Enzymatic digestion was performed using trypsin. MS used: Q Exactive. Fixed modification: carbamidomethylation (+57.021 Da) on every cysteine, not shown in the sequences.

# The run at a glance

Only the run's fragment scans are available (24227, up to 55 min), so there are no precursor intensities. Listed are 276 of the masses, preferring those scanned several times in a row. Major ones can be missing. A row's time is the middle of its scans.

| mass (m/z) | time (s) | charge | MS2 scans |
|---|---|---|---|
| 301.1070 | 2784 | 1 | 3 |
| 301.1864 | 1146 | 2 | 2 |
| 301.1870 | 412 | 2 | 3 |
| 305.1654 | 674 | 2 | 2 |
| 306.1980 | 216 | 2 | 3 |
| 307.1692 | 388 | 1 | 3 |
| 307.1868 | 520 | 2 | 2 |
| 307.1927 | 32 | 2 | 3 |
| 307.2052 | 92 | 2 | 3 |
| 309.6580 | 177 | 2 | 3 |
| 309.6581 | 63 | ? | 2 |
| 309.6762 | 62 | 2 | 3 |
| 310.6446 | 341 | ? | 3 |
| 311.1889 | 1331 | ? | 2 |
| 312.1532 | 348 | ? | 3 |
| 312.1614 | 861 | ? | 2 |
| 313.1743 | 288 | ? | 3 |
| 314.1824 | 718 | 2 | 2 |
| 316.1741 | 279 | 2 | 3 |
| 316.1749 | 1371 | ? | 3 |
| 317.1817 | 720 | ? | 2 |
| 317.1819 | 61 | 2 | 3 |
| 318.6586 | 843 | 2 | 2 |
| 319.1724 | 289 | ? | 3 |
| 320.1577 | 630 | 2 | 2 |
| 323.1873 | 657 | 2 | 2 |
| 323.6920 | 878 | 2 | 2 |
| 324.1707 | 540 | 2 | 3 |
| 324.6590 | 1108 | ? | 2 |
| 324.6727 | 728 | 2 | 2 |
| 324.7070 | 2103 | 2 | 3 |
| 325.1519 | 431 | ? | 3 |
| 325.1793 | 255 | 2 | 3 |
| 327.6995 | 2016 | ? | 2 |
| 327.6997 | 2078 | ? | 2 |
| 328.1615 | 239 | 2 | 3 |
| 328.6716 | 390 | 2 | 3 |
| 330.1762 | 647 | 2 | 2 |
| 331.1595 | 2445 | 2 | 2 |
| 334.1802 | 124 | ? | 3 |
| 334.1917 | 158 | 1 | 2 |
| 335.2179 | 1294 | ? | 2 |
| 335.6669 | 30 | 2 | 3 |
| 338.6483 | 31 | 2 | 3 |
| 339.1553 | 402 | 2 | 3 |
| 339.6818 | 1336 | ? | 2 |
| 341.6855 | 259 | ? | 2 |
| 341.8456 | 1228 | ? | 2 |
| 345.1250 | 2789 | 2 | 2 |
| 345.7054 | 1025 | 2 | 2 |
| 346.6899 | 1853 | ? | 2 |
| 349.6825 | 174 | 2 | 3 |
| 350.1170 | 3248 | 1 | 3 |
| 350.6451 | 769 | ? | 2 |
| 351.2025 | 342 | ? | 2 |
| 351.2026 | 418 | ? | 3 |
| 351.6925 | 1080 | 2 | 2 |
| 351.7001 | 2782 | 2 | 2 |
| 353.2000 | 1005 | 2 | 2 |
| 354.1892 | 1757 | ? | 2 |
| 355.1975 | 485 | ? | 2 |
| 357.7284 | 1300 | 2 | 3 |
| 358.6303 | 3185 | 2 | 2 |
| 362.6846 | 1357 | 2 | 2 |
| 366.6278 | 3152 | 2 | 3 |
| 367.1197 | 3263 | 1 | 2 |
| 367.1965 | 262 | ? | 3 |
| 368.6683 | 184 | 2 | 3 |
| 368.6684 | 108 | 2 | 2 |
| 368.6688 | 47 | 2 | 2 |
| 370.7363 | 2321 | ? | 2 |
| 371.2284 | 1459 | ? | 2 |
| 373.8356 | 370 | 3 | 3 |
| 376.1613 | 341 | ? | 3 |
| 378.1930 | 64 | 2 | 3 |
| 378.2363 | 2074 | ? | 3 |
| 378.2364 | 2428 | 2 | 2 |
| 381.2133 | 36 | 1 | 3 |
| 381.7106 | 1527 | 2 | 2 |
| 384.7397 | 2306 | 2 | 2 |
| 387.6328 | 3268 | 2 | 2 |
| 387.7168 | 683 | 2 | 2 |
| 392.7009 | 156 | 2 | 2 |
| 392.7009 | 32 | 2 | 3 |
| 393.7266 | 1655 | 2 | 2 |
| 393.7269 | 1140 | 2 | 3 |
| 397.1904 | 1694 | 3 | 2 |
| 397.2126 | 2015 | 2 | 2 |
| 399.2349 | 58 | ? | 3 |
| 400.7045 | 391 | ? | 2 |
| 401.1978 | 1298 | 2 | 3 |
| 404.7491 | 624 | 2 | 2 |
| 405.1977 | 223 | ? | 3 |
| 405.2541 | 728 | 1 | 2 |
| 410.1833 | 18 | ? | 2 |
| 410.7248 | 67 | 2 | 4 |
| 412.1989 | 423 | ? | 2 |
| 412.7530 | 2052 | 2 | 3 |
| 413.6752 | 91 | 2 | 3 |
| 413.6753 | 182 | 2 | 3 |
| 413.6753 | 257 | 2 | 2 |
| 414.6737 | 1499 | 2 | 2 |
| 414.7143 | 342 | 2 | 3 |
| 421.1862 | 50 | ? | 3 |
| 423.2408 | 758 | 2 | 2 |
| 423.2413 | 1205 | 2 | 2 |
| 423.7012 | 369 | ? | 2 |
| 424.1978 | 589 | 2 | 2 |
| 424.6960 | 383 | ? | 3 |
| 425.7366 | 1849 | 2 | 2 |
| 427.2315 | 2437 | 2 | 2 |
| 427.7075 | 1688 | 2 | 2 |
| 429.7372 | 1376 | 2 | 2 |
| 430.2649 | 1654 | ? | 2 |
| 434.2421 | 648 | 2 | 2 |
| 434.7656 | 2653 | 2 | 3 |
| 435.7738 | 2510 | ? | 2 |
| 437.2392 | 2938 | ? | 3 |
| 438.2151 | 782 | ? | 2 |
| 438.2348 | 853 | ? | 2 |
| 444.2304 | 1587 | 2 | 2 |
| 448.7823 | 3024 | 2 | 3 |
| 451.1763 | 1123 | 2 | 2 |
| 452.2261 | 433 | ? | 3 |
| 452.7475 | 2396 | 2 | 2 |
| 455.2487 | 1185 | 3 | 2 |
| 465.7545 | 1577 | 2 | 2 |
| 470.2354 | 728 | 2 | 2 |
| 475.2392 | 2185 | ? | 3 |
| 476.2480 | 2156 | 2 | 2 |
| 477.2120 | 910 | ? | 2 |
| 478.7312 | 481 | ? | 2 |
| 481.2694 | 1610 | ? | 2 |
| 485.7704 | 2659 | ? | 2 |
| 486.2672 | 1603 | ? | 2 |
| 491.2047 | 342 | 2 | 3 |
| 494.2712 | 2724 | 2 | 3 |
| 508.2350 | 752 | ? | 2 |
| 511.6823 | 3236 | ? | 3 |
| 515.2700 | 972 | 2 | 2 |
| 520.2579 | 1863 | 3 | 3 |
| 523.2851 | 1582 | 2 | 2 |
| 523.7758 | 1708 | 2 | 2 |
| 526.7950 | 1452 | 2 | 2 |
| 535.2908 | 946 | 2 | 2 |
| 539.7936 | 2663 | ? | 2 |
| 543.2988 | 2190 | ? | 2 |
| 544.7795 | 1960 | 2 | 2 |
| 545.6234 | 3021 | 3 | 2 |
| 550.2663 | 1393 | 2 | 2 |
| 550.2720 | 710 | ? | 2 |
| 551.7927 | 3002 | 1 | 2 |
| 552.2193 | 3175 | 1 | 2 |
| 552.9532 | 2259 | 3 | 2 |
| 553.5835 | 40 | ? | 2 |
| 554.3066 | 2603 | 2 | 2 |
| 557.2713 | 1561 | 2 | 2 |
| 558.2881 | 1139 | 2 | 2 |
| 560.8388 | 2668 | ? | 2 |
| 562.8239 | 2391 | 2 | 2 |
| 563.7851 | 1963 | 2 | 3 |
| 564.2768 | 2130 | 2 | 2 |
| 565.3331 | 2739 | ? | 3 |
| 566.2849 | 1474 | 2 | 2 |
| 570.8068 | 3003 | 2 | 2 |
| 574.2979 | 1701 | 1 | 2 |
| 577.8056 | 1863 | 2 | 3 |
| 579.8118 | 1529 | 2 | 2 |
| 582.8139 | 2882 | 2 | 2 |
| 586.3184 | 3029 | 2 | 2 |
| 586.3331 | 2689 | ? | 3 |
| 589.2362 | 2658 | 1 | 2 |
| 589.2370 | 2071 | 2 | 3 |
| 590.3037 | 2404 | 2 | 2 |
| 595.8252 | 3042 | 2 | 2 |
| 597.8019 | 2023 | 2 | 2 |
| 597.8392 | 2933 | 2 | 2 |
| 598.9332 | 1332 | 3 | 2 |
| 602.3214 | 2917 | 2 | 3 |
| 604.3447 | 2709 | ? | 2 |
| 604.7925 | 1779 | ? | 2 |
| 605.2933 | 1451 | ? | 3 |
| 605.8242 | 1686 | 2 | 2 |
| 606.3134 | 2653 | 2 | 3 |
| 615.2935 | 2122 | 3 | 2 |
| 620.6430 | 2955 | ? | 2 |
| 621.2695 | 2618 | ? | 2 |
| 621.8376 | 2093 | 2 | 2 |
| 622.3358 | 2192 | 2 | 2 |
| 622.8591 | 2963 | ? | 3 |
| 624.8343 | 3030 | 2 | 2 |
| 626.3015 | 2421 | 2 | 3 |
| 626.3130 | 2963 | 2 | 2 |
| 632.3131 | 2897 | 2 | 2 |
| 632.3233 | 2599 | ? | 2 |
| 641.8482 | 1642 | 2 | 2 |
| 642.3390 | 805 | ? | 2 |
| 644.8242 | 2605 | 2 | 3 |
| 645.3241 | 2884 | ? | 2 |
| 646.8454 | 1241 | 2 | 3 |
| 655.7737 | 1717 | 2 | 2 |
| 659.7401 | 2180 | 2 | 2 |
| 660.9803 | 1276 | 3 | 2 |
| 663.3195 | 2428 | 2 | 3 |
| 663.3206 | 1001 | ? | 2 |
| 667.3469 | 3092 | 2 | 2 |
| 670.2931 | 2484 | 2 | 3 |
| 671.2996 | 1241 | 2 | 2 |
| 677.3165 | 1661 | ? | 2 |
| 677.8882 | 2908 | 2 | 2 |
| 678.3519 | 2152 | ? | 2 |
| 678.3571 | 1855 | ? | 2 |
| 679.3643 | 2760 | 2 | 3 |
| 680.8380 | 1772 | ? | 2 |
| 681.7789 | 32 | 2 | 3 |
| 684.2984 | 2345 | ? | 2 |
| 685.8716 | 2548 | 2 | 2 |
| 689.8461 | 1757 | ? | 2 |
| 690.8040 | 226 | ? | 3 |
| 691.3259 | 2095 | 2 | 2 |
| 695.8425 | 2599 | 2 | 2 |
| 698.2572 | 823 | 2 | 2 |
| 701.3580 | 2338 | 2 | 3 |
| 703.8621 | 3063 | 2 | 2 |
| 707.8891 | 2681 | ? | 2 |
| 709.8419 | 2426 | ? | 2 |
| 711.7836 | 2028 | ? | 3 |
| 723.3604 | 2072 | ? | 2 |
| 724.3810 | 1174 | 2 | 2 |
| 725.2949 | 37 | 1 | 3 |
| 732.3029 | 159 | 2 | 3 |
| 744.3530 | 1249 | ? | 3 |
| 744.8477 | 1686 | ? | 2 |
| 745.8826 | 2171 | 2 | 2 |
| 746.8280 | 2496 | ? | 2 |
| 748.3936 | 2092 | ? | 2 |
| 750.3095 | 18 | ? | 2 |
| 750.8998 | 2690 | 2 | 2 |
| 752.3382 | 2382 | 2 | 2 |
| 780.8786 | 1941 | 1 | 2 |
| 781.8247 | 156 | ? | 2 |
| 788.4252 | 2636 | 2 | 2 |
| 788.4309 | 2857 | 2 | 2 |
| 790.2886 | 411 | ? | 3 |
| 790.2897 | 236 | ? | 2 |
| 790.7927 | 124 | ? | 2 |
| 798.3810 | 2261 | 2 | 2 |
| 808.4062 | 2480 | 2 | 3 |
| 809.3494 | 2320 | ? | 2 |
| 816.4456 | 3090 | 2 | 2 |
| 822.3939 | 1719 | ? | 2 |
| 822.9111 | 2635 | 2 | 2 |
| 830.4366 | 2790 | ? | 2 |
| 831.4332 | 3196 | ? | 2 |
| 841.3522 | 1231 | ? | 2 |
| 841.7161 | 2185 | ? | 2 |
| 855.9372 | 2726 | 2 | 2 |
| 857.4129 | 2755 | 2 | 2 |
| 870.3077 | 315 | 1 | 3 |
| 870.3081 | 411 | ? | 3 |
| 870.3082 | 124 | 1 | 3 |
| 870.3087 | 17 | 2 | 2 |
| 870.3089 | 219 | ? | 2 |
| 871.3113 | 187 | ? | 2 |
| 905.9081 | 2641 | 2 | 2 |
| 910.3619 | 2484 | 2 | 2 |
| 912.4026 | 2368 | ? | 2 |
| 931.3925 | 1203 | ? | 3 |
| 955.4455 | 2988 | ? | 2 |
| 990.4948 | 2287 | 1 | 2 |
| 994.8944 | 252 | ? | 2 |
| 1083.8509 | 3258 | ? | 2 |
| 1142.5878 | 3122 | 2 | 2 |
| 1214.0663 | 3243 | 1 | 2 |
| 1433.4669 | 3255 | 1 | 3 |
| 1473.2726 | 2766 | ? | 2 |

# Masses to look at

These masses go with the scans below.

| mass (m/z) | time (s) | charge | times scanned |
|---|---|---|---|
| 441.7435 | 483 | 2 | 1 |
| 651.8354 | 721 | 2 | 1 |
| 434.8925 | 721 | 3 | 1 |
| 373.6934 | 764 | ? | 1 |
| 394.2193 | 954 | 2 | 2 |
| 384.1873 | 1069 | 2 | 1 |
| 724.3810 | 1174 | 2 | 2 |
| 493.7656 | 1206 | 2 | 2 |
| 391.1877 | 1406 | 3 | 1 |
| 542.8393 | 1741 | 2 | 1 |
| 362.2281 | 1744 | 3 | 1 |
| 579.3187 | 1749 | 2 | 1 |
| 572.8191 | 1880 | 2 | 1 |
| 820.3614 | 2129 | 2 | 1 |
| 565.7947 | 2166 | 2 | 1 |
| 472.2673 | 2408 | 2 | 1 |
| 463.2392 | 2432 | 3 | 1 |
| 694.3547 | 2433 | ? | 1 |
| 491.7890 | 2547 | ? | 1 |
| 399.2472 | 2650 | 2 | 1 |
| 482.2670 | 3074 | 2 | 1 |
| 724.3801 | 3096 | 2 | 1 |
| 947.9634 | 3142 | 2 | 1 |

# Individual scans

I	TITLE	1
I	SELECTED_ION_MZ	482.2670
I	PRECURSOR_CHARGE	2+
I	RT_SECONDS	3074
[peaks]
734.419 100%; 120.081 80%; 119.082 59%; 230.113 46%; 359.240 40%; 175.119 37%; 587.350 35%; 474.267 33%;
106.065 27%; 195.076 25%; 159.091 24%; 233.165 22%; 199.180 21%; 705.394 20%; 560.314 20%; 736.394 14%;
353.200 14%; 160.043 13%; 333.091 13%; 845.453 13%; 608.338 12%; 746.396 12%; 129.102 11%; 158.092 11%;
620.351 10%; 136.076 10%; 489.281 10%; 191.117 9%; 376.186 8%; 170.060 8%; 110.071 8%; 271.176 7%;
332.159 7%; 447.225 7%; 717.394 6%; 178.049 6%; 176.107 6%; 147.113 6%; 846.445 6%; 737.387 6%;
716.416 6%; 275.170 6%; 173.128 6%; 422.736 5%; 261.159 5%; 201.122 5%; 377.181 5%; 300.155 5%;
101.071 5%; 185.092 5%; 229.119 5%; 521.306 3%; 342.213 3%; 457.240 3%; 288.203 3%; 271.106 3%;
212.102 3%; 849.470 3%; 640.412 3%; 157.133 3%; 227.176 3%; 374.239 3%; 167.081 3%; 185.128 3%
Explained peaks:
m/z 175.119: y1 +R
m/z 288.203: y2 +L
m/z 359.240: y3 +A
m/z 474.267: y4 +D
m/z 587.350: y5 +L
m/z 734.419: y6 +F
m/z 230.113: b2 +TQ
m/z 377.181: b3 +F
m/z 158.092: y1-NH3
m/z 271.176: y2-NH3
m/z 342.213: y3-NH3
m/z 457.240: y4-NH3
m/z 717.394: y6-NH3
m/z 845.453: y7-NH3
m/z 422.736: y7-H2O++
m/z 212.102: b2-H2O
m/z 157.133: int. AL-CO
m/z 185.128: int. AL
m/z 201.122: int. LD-CO
m/z 229.119: int. LD
m/z 233.165: int. FL-CO
m/z 261.159: int. FL
m/z 300.155: int. LDA
m/z 376.186: int. FLD
m/z 447.225: int. FLDA
m/z 101.071: imm(Q)
m/z 120.081: imm(F)
Hits: {"TQFLDALR": 0.99}

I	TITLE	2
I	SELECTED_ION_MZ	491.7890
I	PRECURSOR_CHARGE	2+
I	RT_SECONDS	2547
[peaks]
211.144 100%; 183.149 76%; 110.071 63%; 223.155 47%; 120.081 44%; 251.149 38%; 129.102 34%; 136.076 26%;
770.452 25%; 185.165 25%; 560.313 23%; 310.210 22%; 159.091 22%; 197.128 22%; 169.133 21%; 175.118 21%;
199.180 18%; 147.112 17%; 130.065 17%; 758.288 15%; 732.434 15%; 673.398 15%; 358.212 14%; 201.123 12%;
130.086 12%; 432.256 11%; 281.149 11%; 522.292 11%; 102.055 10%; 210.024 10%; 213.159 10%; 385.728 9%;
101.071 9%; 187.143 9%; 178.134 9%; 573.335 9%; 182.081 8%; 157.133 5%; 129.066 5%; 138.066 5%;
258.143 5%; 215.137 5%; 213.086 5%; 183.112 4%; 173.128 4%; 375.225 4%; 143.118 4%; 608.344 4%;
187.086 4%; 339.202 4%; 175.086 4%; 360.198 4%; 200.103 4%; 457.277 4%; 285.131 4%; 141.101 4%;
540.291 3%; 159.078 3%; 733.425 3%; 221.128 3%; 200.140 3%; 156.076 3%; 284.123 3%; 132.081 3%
Explained peaks:
m/z 147.112: y1 +K
m/z 375.225: y3 +VE
m/z 522.292: y4 +F
m/z 732.434: y6 +PI
m/z 251.149: b2 +HL
m/z 608.344: b5 +PIF
m/z 129.102: y1-H2O
m/z 130.086: y1-NH3
m/z 258.143: y2-H2O
m/z 358.212: y6-NH3++
m/z 223.155: a2
m/z 457.277: int. PIFV
m/z 102.055: imm(E)
m/z 110.071: imm(H)
m/z 120.081: imm(F)
Hits: {"HLPIFVEK": 0.90}

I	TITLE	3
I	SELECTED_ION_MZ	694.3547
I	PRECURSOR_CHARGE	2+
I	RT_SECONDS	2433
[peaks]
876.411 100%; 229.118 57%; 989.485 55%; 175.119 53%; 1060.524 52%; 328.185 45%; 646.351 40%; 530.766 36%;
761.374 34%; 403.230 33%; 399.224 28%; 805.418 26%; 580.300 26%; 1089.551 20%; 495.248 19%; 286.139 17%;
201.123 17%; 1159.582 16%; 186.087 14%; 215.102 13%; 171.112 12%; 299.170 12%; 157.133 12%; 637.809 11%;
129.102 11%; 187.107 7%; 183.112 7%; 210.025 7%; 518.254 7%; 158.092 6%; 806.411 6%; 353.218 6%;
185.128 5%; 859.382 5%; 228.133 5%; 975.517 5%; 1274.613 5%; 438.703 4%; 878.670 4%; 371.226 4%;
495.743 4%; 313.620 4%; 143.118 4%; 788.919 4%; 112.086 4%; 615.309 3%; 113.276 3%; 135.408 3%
Explained peaks:
m/z 175.119: y1 +R
m/z 403.230: y3 +LD
m/z 518.254: y4 +D
m/z 646.351: y5 +K
m/z 761.374: y6 +D
m/z 876.411: y7 +D
m/z 438.703: y7++
m/z 989.485: y8 +I
m/z 495.248: y8++
m/z 1060.524: y9 +A
m/z 530.766: y9++
m/z 1159.582: y10 +V
m/z 580.300: y10++
m/z 1274.613: y11 +D
m/z 637.809: y11++
m/z 229.118: b2 +ID
m/z 328.185: b3 +V
m/z 399.224: b4 +A
m/z 158.092: y1-NH3
m/z 859.382: y7-NH3
m/z 201.123: a2
m/z 371.226: a4
m/z 143.118: int. VA-CO
m/z 157.133: int. AI-CO
m/z 171.112: int. VA
m/z 185.128: int. AI
m/z 187.107: int. DV-CO
m/z 215.102: int. DV
m/z 286.139: int. DVA
m/z 112.086: imm(R-NH3)
Hits: {"IDVAIDDKDLDR": 0.99}

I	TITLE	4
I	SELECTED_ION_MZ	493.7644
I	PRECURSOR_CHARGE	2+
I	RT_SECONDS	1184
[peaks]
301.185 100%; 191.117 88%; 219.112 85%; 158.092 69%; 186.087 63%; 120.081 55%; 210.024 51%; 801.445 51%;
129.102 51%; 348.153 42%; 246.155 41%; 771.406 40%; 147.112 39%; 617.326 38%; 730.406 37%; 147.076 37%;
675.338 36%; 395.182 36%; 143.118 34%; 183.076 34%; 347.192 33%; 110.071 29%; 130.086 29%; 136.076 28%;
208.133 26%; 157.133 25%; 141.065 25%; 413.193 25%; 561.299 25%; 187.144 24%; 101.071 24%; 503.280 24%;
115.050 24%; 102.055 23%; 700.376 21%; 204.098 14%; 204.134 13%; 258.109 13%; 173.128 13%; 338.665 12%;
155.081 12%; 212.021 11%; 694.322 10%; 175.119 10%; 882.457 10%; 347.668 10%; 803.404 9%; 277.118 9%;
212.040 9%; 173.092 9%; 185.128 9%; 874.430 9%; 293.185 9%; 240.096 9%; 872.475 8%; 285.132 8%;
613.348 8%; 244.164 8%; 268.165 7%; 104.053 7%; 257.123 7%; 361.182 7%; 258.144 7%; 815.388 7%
Explained peaks:
m/z 147.112: y1 +K
m/z 347.192: y3 +AE
m/z 503.280: y5 +GV
m/z 617.326: y6 +N
m/z 730.406: y7 +L
m/z 801.445: y8 +A
m/z 872.475: y9 +A
m/z 186.087: b2 +NA
m/z 257.123: b3 +A
m/z 129.102: y1-H2O
m/z 130.086: y1-NH3
m/z 258.144: y2-H2O
m/z 240.096: b3-NH3
m/z 158.092: a2
m/z 102.055: imm(E)
Hits: {"NAALNGVAEK": 0.99}

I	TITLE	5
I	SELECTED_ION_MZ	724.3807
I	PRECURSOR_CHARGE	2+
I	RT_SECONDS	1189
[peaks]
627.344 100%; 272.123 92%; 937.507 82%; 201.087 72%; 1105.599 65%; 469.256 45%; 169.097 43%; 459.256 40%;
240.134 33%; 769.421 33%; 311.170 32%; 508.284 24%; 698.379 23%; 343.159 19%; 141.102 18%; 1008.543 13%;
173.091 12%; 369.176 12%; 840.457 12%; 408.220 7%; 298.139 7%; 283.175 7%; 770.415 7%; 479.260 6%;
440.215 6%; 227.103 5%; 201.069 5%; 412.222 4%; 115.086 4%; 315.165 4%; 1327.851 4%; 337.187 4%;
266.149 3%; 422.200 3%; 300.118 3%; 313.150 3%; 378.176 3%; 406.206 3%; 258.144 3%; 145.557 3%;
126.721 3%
Explained peaks:
m/z 459.256: y5
m/z 627.344: y7 +PA
m/z 698.379: y8 +A
m/z 769.421: y9 +A
m/z 840.457: y10 +A
m/z 937.507: y11 +P
m/z 469.256: y11++
m/z 1008.543: y12 +A
m/z 201.087: b2 +EA
m/z 272.123: b3 +A
m/z 369.176: b4 +P
m/z 440.215: b5 +A
m/z 258.144: y3-NH3
m/z 412.222: y10-NH3++
m/z 422.200: b5-H2O
m/z 173.091: a2
m/z 141.102: int. AP-CO
m/z 169.097: int. AP
m/z 240.134: int. AAP
m/z 266.149: int. PAP
m/z 311.170: int. AAPA
m/z 313.150: int. APSG
m/z 337.187: int. PAAP
m/z 408.220: int. PAAPA
m/z 479.260: int. PAAPAA
Hits: {"EAAPAAPAAAPAPSGAK": 0.40, "EAAPAPAAAAPAPSGAK": 0.30}

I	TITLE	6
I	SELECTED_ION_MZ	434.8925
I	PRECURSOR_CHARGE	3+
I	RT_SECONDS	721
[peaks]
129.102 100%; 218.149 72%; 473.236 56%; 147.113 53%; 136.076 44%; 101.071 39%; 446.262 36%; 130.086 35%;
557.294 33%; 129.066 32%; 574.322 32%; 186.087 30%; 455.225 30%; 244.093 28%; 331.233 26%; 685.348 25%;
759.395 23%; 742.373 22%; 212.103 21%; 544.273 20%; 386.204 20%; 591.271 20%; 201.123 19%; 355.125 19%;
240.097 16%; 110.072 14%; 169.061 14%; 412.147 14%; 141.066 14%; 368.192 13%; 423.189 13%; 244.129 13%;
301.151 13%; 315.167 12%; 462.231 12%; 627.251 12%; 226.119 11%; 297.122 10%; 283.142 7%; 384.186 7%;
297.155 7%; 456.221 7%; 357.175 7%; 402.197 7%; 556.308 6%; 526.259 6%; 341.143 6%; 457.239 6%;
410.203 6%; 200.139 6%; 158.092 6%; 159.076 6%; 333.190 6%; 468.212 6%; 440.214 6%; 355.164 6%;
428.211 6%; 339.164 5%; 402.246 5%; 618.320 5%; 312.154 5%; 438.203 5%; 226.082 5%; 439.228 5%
Explained peaks:
m/z 147.113: y1 +K
m/z 218.149: y2 +A
m/z 331.233: y3 +I
m/z 446.262: y4 +D
m/z 574.322: y5 +Q
m/z 759.395: y7 +GQ
m/z 244.129: b2 +DK
m/z 301.151: b3 +G
m/z 402.197: b4 +T
m/z 473.236: b5 +A
m/z 544.273: b6 +A
m/z 129.102: y1-H2O
m/z 130.086: y1-NH3
m/z 200.139: y2-H2O
m/z 201.123: y2-NH3
m/z 556.308: y5-H2O
m/z 557.294: y5-NH3
m/z 685.348: y6-NH3
m/z 742.373: y7-NH3
m/z 226.119: b2-H2O
m/z 283.142: b3-H2O
m/z 384.186: b4-H2O
m/z 455.225: b5-H2O
m/z 526.259: b6-H2O
m/z 129.066: int. AG
m/z 141.066: int. GT-H2O
m/z 158.092: int. GQ-CO
m/z 159.076: int. GT
m/z 186.087: int. GQ
m/z 244.093: int. QD
m/z 357.175: int. QDI
m/z 428.211: int. QDIA
m/z 101.071: imm(Q)
Hits: {"DKGTAAGQQDIAK": 0.99}

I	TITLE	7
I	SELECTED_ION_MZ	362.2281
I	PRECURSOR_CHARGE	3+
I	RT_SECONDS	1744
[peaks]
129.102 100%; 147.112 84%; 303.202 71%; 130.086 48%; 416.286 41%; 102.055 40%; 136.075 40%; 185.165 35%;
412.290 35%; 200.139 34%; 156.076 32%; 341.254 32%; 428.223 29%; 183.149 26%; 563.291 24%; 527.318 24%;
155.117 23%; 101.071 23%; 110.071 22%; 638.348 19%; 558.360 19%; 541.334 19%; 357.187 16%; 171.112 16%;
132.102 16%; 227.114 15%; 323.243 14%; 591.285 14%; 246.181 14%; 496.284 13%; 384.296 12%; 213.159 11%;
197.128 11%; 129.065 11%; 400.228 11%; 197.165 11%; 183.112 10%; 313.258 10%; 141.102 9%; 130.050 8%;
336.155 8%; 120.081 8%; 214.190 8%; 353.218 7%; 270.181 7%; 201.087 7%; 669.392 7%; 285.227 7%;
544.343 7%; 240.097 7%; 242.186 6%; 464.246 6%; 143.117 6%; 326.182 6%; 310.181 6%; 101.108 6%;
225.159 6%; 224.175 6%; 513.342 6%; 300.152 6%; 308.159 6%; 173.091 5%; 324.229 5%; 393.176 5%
Explained peaks:
m/z 147.112: y1 +K
m/z 246.181: y2 +V
m/z 303.202: y3 +G
m/z 416.286: y4 +L
m/z 544.343: y5 +Q
m/z 242.186: b2 +KI
m/z 341.254: b3 +V
m/z 412.290: b4 +A
m/z 541.334: b5 +E
m/z 669.392: b6 +Q
m/z 129.102: y1-H2O
m/z 130.086: y1-NH3
m/z 527.318: y5-NH3
m/z 224.175: b2-H2O
m/z 225.159: b2-NH3
m/z 323.243: b3-H2O
m/z 324.229: b3-NH3
m/z 101.108: a1
m/z 214.190: a2
m/z 313.258: a3
m/z 384.296: a4
m/z 513.342: a5
m/z 270.181: int. LGV
m/z 300.152: int. VAE
m/z 101.071: imm(Q)
m/z 102.055: imm(E)
Hits: {"KIVAEQLGVK": 0.99}

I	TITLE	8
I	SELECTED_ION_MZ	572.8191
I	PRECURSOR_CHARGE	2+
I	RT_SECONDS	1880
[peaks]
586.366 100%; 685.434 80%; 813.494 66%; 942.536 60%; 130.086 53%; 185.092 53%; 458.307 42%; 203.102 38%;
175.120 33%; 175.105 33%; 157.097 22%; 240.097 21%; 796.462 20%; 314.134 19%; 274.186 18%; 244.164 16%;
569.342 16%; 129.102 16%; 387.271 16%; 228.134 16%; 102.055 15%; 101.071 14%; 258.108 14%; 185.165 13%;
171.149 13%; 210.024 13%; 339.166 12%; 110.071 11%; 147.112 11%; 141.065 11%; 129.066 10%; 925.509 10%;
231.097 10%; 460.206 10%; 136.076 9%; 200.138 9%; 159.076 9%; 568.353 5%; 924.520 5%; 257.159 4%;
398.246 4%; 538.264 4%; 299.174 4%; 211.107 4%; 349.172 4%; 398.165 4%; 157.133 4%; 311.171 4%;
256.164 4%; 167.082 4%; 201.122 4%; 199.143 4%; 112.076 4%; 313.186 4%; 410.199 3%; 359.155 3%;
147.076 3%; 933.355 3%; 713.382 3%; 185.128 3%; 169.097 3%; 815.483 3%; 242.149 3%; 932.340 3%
Explained peaks:
m/z 175.120: y1 +R
m/z 274.186: y2 +V
m/z 387.271: y3 +I
m/z 458.307: y4 +A
m/z 586.366: y5 +Q
m/z 685.434: y6 +V
m/z 813.494: y7 +Q
m/z 942.536: y8 +E
m/z 203.102: b2 +TT
m/z 460.206: b4 +EQ
m/z 257.159: y2-NH3
m/z 569.342: y5-NH3
m/z 796.462: y7-NH3
m/z 924.520: y8-H2O
m/z 925.509: y8-NH3
m/z 185.092: b2-H2O
m/z 314.134: b3-H2O
m/z 175.105: a2
m/z 157.133: int. AI-CO
m/z 185.128: int. AI
m/z 200.138: int. QV-CO
m/z 228.134: int. QV
m/z 231.097: int. TE
m/z 240.097: int. EQ-H2O
m/z 258.108: int. EQ
m/z 313.186: int. QAI
m/z 359.155: int. TEQ
m/z 101.071: imm(Q)
m/z 102.055: imm(E)
Hits: {"TTEQVQAIVR": 0.99}

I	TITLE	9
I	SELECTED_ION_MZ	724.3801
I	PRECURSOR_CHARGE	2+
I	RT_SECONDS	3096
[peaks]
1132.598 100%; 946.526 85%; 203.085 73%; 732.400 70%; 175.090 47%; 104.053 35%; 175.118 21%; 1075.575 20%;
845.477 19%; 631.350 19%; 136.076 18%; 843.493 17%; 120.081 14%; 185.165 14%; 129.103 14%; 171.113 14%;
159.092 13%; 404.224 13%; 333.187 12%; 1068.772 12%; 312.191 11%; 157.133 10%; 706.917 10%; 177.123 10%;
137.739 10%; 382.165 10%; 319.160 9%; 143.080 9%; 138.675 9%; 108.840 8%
Explained peaks:
m/z 175.118: y1 +R
m/z 333.187: y3 +AS
m/z 404.224: y4 +A
m/z 631.350: y6 +NI
m/z 732.400: y7 +T
m/z 845.477: y8 +L
m/z 946.526: y9 +T
m/z 1075.575: y10 +E
m/z 1132.598: y11 +G
m/z 203.085: b2 +MA
m/z 175.090: a2
m/z 143.080: int. AA
m/z 171.113: int. IG
m/z 104.053: imm(M)
Hits: {"MAIGETLTNIAASR": 0.99}

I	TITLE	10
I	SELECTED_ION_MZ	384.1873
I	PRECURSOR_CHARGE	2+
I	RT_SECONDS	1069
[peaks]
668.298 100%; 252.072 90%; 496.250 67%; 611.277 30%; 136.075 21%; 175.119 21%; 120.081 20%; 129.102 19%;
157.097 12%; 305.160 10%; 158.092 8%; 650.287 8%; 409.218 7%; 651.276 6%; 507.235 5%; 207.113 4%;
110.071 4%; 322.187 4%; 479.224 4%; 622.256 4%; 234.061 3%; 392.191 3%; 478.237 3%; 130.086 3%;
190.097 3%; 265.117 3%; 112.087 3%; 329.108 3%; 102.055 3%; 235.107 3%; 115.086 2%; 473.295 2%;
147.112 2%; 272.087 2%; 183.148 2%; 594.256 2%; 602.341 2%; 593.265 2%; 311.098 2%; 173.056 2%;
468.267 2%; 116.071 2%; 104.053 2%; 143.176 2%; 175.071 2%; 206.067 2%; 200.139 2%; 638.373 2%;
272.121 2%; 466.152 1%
Explained peaks:
m/z 175.119: y1 +R
m/z 322.187: y2 +F
m/z 409.218: y3 +S
m/z 496.250: y4 +S
m/z 611.277: y5 +D
m/z 668.298: y6 +G
m/z 157.097: b2 +VG
m/z 272.121: b3 +D
m/z 158.092: y1-NH3
m/z 305.160: y2-NH3
m/z 392.191: y3-NH3
m/z 478.237: y4-H2O
m/z 479.224: y4-NH3
m/z 594.256: y5-NH3
m/z 650.287: y6-H2O
m/z 651.276: y6-NH3
m/z 129.102: a2
m/z 173.056: int. GD
m/z 175.071: int. SS
m/z 207.113: int. SF-CO
m/z 235.107: int. SF
m/z 112.087: imm(R-NH3)
m/z 120.081: imm(F)
Hits: {"VGDSSFR": 0.99}

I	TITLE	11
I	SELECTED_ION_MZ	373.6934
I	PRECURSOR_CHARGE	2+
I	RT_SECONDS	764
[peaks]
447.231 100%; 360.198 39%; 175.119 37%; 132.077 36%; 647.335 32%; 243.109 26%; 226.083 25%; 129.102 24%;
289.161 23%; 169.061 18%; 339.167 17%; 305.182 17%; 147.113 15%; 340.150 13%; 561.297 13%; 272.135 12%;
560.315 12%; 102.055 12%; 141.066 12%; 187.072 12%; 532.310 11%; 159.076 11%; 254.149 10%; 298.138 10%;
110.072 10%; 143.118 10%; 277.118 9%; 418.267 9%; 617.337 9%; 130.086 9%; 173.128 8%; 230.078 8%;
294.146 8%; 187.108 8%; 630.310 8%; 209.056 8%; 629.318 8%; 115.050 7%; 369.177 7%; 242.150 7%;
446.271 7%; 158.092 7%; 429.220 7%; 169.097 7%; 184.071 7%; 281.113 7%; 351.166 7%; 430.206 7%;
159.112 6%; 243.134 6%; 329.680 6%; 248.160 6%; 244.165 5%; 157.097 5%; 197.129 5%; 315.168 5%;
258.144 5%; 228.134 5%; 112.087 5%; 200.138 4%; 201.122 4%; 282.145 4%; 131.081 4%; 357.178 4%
Explained peaks:
m/z 175.119: y1 +R
m/z 289.161: y2 +N
m/z 360.198: y3 +A
m/z 447.231: y4 +S
m/z 560.315: y5 +L
m/z 617.337: y6 +G
m/z 187.072: b2 +EG
m/z 158.092: y1-NH3
m/z 272.135: y2-NH3
m/z 429.220: y4-H2O
m/z 430.206: y4-NH3
m/z 169.061: b2-H2O
m/z 282.145: b3-H2O
m/z 369.177: b4-H2O
m/z 102.055: a1
m/z 159.076: a2
m/z 258.144: int. GLS
m/z 112.087: imm(R-NH3)
Hits: {"EGLSANR": 0.99}

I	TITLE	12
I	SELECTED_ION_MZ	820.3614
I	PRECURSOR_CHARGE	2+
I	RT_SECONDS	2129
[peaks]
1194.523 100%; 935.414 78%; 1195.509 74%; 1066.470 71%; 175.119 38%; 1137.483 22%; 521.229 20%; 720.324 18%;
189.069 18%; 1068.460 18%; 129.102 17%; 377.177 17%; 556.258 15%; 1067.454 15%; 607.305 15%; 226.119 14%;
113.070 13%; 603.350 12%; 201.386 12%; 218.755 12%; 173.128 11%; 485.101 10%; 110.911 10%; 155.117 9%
Explained peaks:
m/z 175.119: y1 +R
m/z 377.177: y3 +SD
m/z 521.229: y5 +GS
m/z 720.324: y7 +AQ
m/z 935.414: y9 +SQ
m/z 1137.483: y11 +AM
m/z 1194.523: y12 +G
m/z 189.069: b2 +GM
m/z 556.258: b7-H2O
Hits: {"GMGSLGAMSQAQGSSDR": 0.99}

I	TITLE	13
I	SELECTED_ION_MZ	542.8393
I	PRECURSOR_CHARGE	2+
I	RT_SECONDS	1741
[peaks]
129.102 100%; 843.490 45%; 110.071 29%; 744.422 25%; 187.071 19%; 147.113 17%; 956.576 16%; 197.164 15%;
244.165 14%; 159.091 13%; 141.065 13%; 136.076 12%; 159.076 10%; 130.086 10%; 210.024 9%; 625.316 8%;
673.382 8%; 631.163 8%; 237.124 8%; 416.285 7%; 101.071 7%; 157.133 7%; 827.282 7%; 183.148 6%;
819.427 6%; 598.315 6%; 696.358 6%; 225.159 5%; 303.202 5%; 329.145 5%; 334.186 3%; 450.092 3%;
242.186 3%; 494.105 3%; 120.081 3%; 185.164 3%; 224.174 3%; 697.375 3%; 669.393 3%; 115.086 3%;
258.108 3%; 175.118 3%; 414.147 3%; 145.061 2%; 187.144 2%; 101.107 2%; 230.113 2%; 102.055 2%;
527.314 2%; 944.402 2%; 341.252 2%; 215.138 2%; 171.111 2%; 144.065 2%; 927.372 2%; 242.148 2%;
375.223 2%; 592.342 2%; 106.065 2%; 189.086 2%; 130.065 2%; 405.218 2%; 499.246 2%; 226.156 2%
The same neutral mass as scan 7, in a different charge state and at about the same time. The peaks in common include that scan's b2, b3, b6, y1, y3 and y4.
Explained peaks:
m/z 147.113: y1 +K
m/z 303.202: y3 +GV
m/z 416.285: y4 +L
m/z 673.382: y6 +EQ
m/z 744.422: y7 +A
m/z 843.490: y8 +V
m/z 956.576: y9 +I
m/z 242.186: b2 +KI
m/z 341.252: b3 +V
m/z 669.393: b6 +AEQ
m/z 129.102: y1-H2O
m/z 130.086: y1-NH3
m/z 527.314: y5-NH3
m/z 224.174: b2-H2O
m/z 225.159: b2-NH3
m/z 101.107: a1
m/z 329.145: int. AEQ
m/z 101.071: imm(Q)
m/z 102.055: imm(E)
Hits: {"KIVAEQLGVK": 0.99}

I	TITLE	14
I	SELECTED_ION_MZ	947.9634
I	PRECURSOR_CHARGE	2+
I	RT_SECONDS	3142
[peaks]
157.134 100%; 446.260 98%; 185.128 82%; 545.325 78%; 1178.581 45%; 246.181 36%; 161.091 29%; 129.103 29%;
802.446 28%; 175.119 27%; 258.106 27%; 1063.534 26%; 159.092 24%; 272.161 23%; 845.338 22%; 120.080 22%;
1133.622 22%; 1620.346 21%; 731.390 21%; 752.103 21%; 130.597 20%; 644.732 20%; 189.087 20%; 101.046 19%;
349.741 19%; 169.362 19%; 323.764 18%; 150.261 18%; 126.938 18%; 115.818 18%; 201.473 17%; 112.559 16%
Explained peaks:
m/z 246.181: y2 +VK
m/z 446.260: y4 +AE
m/z 545.325: y5 +V
m/z 802.446: y7 +AW
m/z 1178.581: y10 +DFN
m/z 185.128: b2 +AI
m/z 272.161: b3 +S
m/z 129.103: y1-H2O
m/z 157.134: a2
m/z 161.091: int. ST-CO
m/z 189.087: int. ST
m/z 258.106: int. QE
m/z 120.080: imm(F)
m/z 159.092: imm(W)
Hits: {"AISTSQEDFNAWVAEVK": 0.90}

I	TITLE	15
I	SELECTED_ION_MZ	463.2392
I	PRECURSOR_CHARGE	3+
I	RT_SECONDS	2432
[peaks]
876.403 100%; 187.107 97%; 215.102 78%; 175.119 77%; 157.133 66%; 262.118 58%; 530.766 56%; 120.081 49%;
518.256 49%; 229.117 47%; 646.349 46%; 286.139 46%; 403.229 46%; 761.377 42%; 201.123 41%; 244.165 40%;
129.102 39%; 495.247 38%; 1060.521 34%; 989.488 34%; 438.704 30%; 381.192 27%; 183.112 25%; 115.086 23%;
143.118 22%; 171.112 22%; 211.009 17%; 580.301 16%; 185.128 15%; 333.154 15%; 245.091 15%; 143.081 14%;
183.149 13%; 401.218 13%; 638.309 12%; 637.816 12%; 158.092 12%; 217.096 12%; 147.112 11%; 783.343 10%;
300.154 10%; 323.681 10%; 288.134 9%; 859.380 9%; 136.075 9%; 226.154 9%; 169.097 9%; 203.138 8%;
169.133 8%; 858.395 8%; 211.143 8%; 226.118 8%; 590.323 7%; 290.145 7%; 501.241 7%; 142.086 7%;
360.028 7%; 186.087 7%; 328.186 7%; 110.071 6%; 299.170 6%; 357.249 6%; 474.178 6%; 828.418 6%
The same neutral mass as scan 3, in a different charge state and at about the same time. Shared peaks include scan 3's y7, y7++, y8, y8++, y9, y9++, y10++ and y11++.
Explained peaks:
m/z 175.119: y1 +R
m/z 290.145: y2 +D
m/z 403.229: y3 +L
m/z 518.256: y4 +D
m/z 646.349: y5 +K
m/z 323.681: y5++
m/z 761.377: y6 +D
m/z 381.192: y6++
m/z 876.403: y7 +D
m/z 438.704: y7++
m/z 989.488: y8 +I
m/z 495.247: y8++
m/z 1060.521: y9 +A
m/z 530.766: y9++
m/z 580.301: y10++ +V
m/z 637.816: y11++ +D
m/z 229.117: b2 +ID
m/z 328.186: b3 +V
m/z 158.092: y1-NH3
m/z 858.395: y7-H2O
m/z 859.380: y7-NH3
m/z 201.123: a2
m/z 143.118: int. VA-CO
m/z 157.133: int. AI-CO
m/z 171.112: int. VA
m/z 185.128: int. AI
m/z 187.107: int. DV-CO
m/z 215.102: int. DV
m/z 286.139: int. DVA
m/z 300.154: int. AID
Hits: {"IDVAIDDKDLDR": 0.99}

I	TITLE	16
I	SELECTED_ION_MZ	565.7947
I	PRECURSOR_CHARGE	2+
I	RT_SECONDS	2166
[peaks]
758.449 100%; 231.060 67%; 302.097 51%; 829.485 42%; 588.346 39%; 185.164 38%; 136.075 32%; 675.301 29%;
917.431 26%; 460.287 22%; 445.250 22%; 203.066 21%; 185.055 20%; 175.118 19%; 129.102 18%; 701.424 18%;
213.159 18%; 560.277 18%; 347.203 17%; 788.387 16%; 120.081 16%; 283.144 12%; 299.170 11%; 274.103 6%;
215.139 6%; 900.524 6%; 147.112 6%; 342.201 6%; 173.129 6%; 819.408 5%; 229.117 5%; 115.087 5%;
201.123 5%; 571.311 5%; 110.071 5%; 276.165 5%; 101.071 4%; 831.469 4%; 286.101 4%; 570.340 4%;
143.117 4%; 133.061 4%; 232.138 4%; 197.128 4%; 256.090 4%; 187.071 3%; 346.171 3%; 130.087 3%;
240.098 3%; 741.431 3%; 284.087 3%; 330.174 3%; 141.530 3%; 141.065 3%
Explained peaks:
m/z 175.118: y1 +R
m/z 276.165: y2 +T
m/z 347.203: y3 +A
m/z 460.287: y4 +I
m/z 588.346: y5 +Q
m/z 701.424: y6 +L
m/z 758.449: y7 +G
m/z 829.485: y8 +A
m/z 900.524: y9 +A
m/z 231.060: b2 +DD
m/z 302.097: b3 +A
m/z 330.174: y3-NH3
m/z 570.340: y5-H2O
m/z 284.087: b3-H2O
m/z 203.066: a2
m/z 274.103: a3
m/z 187.071: int. DA
m/z 299.170: int. GLQ
m/z 101.071: imm(Q)
Hits: {"DDAAGLQIATR": 0.99}

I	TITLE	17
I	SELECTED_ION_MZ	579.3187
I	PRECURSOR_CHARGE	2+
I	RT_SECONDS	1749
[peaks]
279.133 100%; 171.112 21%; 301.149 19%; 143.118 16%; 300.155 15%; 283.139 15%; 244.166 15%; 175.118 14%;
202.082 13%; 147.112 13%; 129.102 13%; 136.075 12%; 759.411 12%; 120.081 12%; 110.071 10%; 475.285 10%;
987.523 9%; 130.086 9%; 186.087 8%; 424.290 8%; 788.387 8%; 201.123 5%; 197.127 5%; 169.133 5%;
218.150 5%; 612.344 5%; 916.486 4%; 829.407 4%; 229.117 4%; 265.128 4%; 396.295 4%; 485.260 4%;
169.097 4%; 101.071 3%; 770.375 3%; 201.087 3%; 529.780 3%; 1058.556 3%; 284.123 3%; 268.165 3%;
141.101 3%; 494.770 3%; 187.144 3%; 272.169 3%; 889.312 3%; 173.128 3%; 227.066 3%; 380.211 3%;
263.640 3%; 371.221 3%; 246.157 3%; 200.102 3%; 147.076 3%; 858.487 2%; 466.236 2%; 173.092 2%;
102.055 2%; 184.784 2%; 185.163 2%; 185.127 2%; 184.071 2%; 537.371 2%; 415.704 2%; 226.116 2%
Explained peaks:
m/z 147.112: y1 +K
m/z 218.150: y2 +A
m/z 475.285: y5 +SVA
m/z 612.344: y6 +H
m/z 759.411: y7 +F
m/z 380.211: y7++
m/z 858.487: y8 +V
m/z 987.523: y9 +E
m/z 1058.556: y10 +A
m/z 529.780: y10++
m/z 171.112: b2 +VA
m/z 300.155: b3 +E
m/z 770.375: b7
m/z 129.102: y1-H2O
m/z 130.086: y1-NH3
m/z 201.123: y2-NH3
m/z 485.260: y9-H2O++
m/z 143.118: a2
m/z 102.055: imm(E)
m/z 110.071: imm(H)
m/z 120.081: imm(F)
Hits: {"VAEVFHSVAAK": 0.99}

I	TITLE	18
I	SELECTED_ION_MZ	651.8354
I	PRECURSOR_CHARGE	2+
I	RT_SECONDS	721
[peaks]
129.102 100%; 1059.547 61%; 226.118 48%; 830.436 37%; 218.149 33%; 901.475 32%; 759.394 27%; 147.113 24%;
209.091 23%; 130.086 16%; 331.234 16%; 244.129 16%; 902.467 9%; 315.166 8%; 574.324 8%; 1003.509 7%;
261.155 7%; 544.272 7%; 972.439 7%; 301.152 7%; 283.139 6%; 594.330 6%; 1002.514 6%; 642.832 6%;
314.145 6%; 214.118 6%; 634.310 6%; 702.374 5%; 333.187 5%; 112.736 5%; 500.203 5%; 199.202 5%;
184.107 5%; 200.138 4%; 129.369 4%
Same neutral mass as scan 6, at another charge and at about the same time. The peaks in common include that scan's b2, b3, b6, y1, y2, y3, y5 and y7.
Explained peaks:
m/z 147.113: y1 +K
m/z 218.149: y2 +A
m/z 331.234: y3 +I
m/z 574.324: y5 +QD
m/z 702.374: y6 +Q
m/z 759.394: y7 +G
m/z 830.436: y8 +A
m/z 901.475: y9 +A
m/z 1002.514: y10 +T
m/z 1059.547: y11 +G
m/z 594.330: y12++ +K
m/z 244.129: b2 +DK
m/z 301.152: b3 +G
m/z 544.272: b6 +TAA
m/z 972.439: b10
m/z 129.102: y1-H2O
m/z 130.086: y1-NH3
m/z 200.138: y2-H2O
m/z 226.118: b2-H2O
m/z 283.139: b3-H2O
m/z 642.832: precursor-H2O++
m/z 314.145: int. GQQ
m/z 1003.509: y10 iso1
Hits: {"DKGTAAGQQDIAK": 0.99}

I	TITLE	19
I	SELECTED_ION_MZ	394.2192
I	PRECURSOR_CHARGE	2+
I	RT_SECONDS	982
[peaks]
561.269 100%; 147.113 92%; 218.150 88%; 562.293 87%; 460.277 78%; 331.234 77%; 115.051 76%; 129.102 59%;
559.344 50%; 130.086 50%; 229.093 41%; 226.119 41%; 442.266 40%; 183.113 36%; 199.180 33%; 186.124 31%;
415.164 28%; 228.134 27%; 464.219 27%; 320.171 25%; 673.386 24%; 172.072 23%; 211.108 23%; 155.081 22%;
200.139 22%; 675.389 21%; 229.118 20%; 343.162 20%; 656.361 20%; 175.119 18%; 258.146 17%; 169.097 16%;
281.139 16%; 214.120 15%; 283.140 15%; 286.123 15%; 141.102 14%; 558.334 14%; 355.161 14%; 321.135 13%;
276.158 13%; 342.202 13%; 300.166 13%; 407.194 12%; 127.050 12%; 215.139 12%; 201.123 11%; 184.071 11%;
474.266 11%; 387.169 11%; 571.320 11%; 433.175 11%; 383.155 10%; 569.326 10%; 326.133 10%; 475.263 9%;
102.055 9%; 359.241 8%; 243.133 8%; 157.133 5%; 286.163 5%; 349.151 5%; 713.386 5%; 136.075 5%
Explained peaks:
m/z 147.113: y1 +K
m/z 218.150: y2 +A
m/z 331.234: y3 +L
m/z 460.277: y4 +E
m/z 559.344: y5 +V
m/z 673.386: y6 +N
m/z 115.051: b2 +GG
m/z 229.093: b3 +N
m/z 129.102: y1-H2O
m/z 130.086: y1-NH3
m/z 200.139: y2-H2O
m/z 201.123: y2-NH3
m/z 442.266: y4-H2O
m/z 656.361: y6-NH3
m/z 713.386: y7-NH3
m/z 342.202: int. VEL
m/z 343.162: int. NVE
m/z 102.055: imm(E)
Hits: {"GGNVELAK": 0.99}

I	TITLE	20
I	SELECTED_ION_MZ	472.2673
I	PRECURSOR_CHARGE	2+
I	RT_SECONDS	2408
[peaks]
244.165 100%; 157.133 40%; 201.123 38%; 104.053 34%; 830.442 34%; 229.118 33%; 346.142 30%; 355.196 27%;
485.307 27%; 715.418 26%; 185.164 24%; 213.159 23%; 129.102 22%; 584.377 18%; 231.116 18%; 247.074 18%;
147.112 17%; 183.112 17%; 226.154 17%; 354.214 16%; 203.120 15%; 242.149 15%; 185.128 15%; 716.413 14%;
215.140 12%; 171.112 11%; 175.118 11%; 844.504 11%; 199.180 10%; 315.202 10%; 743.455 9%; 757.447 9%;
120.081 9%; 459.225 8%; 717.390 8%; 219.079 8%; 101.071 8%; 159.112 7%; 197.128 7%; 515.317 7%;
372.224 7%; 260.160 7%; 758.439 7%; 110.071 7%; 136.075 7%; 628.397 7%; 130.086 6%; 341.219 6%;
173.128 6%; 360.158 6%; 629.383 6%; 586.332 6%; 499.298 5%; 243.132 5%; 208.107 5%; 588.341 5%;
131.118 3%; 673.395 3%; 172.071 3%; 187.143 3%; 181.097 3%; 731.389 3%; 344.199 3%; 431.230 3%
Explained peaks:
m/z 147.112: y1 +K
m/z 244.165: y2 +P
m/z 372.224: y3 +Q
m/z 485.307: y4 +I
m/z 584.377: y5 +V
m/z 715.418: y6 +M
m/z 830.442: y7 +D
m/z 229.118: b2 +ID
m/z 360.158: b3 +M
m/z 459.225: b4 +V
m/z 129.102: y1-H2O
m/z 130.086: y1-NH3
m/z 226.154: y2-H2O
m/z 354.214: y3-H2O
m/z 355.196: y3-NH3
m/z 201.123: a2
m/z 431.230: a4
m/z 185.164: int. VI-CO
m/z 203.120: int. MV-CO
m/z 213.159: int. VI
m/z 219.079: int. DM-CO
m/z 231.116: int. MV
m/z 242.149: int. IQ
m/z 247.074: int. DM
m/z 341.219: int. VIQ
m/z 344.199: int. MVI
m/z 346.142: int. DMV
m/z 101.071: imm(Q)
m/z 104.053: imm(M)
Hits: {"IDMVIQPK": 0.99}

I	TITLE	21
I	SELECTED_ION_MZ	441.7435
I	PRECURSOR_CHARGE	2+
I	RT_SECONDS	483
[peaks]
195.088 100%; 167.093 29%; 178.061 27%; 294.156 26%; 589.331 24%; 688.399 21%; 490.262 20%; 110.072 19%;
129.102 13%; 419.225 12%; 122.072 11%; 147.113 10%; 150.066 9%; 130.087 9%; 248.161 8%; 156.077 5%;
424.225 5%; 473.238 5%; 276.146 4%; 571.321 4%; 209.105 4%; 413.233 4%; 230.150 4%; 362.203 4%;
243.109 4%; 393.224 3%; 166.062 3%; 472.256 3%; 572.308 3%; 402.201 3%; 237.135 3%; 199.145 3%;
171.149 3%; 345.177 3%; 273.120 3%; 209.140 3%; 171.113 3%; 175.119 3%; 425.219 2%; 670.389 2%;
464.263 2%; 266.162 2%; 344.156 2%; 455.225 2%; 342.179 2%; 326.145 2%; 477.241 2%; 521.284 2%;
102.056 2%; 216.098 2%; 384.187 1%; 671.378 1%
Explained peaks:
m/z 147.113: y1 +K
m/z 248.161: y2 +T
m/z 362.203: y3 +N
m/z 419.225: y4 +G
m/z 490.262: y5 +A
m/z 589.331: y6 +V
m/z 688.399: y7 +V
m/z 413.233: y8++ +H
m/z 195.088: b2 +GH
m/z 294.156: b3 +V
m/z 393.224: b4 +V
m/z 464.263: b5 +A
m/z 521.284: b6 +G
m/z 129.102: y1-H2O
m/z 130.087: y1-NH3
m/z 230.150: y2-H2O
m/z 345.177: y3-NH3
m/z 402.201: y4-NH3
m/z 472.256: y5-H2O
m/z 473.238: y5-NH3
m/z 571.321: y6-H2O
m/z 572.308: y6-NH3
m/z 670.389: y7-H2O
m/z 671.378: y7-NH3
m/z 276.146: b3-H2O
m/z 167.093: a2
m/z 266.162: a3
m/z 171.113: int. VA
m/z 171.149: int. VV-CO
m/z 199.145: int. VV
m/z 209.140: int. HV-CO
m/z 216.098: int. NT
m/z 237.135: int. HV
m/z 243.109: int. AGN
m/z 273.120: int. GNT
m/z 342.179: int. VAGN
m/z 344.156: int. AGNT
m/z 110.072: imm(H)
Hits: {"GHVVAGNTK": 0.99}

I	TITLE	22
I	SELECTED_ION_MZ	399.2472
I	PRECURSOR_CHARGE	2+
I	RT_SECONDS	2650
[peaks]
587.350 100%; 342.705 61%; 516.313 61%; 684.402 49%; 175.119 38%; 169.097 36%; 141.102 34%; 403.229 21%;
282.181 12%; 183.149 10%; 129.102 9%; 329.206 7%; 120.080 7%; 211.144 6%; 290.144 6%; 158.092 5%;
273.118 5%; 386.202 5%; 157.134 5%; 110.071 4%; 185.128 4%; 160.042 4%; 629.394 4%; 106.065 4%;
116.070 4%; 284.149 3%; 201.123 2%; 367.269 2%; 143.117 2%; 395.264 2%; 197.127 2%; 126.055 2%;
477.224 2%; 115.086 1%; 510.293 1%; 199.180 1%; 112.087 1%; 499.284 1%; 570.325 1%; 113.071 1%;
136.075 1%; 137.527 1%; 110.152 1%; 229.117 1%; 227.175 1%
Explained peaks:
m/z 175.119: y1 +R
m/z 290.144: y2 +D
m/z 403.229: y3 +L
m/z 516.313: y4 +L
m/z 587.350: y5 +A
m/z 684.402: y6 +P
m/z 342.705: y6++
m/z 211.144: b2 +IP
m/z 282.181: b3 +A
m/z 395.264: b4 +L
m/z 158.092: y1-NH3
m/z 273.118: y2-NH3
m/z 386.202: y3-NH3
m/z 499.284: y4-NH3
m/z 570.325: y5-NH3
m/z 183.149: a2
m/z 367.269: a4
m/z 141.102: int. PA-CO
m/z 157.134: int. AL-CO
m/z 169.097: int. PA
m/z 185.128: int. AL
m/z 199.180: int. LL-CO
m/z 201.123: int. LD-CO
m/z 227.175: int. LL
m/z 229.117: int. LD
m/z 510.293: int. PALLD
m/z 112.087: imm(R-NH3)
Hits: {"IPALLDR": 0.50, "LPALLDR": 0.50}

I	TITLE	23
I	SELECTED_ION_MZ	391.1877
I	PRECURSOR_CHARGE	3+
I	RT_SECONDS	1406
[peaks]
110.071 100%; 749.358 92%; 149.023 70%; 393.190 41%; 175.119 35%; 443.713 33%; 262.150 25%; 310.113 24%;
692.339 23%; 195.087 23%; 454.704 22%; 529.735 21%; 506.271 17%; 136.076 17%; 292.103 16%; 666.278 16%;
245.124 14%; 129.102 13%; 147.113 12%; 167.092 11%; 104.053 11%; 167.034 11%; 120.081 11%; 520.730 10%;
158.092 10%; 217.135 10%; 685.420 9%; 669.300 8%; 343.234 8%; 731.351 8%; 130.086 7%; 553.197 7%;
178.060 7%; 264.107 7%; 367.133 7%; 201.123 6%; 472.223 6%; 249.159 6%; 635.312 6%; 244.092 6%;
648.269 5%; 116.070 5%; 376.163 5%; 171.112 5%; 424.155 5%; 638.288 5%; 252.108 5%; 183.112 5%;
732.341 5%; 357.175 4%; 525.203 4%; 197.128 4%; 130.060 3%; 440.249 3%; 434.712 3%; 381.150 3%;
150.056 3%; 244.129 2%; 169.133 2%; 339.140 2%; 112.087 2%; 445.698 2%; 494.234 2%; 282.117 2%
Explained peaks:
m/z 175.119: y1 +R
m/z 262.150: y2 +S
m/z 393.190: y3 +M
m/z 506.271: y4 +L
m/z 635.312: y5 +E
m/z 692.339: y6 +G
m/z 749.358: y7 +G
m/z 443.713: y8++ +H
m/z 472.223: y9++ +G
m/z 529.735: y10++ +D
m/z 666.278: b7
m/z 158.092: y1-NH3
m/z 245.124: y2-NH3
m/z 376.163: y3-NH3
m/z 731.351: y7-H2O
m/z 732.341: y7-NH3
m/z 434.712: y8-H2O++
m/z 520.730: y10-H2O++
m/z 648.269: b7-H2O
m/z 201.123: a2
m/z 638.288: a7
m/z 167.092: int. GH-CO
m/z 195.087: int. GH
m/z 244.092: int. GGE
m/z 252.108: int. GHG
m/z 310.113: int. DGH
m/z 357.175: int. GGEL
m/z 367.133: int. DGHG
m/z 381.150: int. HGGE
m/z 104.053: imm(M)
m/z 110.071: imm(H)
m/z 112.087: imm(R-NH3)
Hits: {"LDGHGGELMSR": 0.99}

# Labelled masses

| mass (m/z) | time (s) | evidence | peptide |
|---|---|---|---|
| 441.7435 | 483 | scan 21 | GHVVAGNTK |
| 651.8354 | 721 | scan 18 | DKGTAAGQQDIAK |
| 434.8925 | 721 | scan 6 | DKGTAAGQQDIAK |
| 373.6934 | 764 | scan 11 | EGLSANR |
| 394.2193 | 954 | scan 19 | GGNVELAK |
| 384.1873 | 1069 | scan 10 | VGDSSFR |
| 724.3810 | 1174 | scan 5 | EAAPAAPAAAPAPSGAK (only a guess) |
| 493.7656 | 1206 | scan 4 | NAALNGVAEK |
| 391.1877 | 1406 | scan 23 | LDGHGGELMSR |
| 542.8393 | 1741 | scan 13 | KIVAEQLGVK |
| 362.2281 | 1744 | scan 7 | KIVAEQLGVK |
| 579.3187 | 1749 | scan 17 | VAEVFHSVAAK |
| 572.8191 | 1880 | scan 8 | TTEQVQAIVR |
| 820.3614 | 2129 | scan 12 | GMGSLGAMSQAQGSSDR |
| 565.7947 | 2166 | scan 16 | DDAAGLQIATR |
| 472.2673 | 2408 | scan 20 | IDMVIQPK |
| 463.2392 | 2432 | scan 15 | IDVAIDDKDLDR |
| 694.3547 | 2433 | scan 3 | IDVAIDDKDLDR |
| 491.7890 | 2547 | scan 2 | HLPIFVEK |
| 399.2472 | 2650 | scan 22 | IPALLDR (I or L uncertain) |
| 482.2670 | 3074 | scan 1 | TQFLDALR |
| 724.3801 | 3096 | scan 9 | MAIGETLTNIAASR |
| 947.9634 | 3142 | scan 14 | AISTSQEDFNAWVAEVK |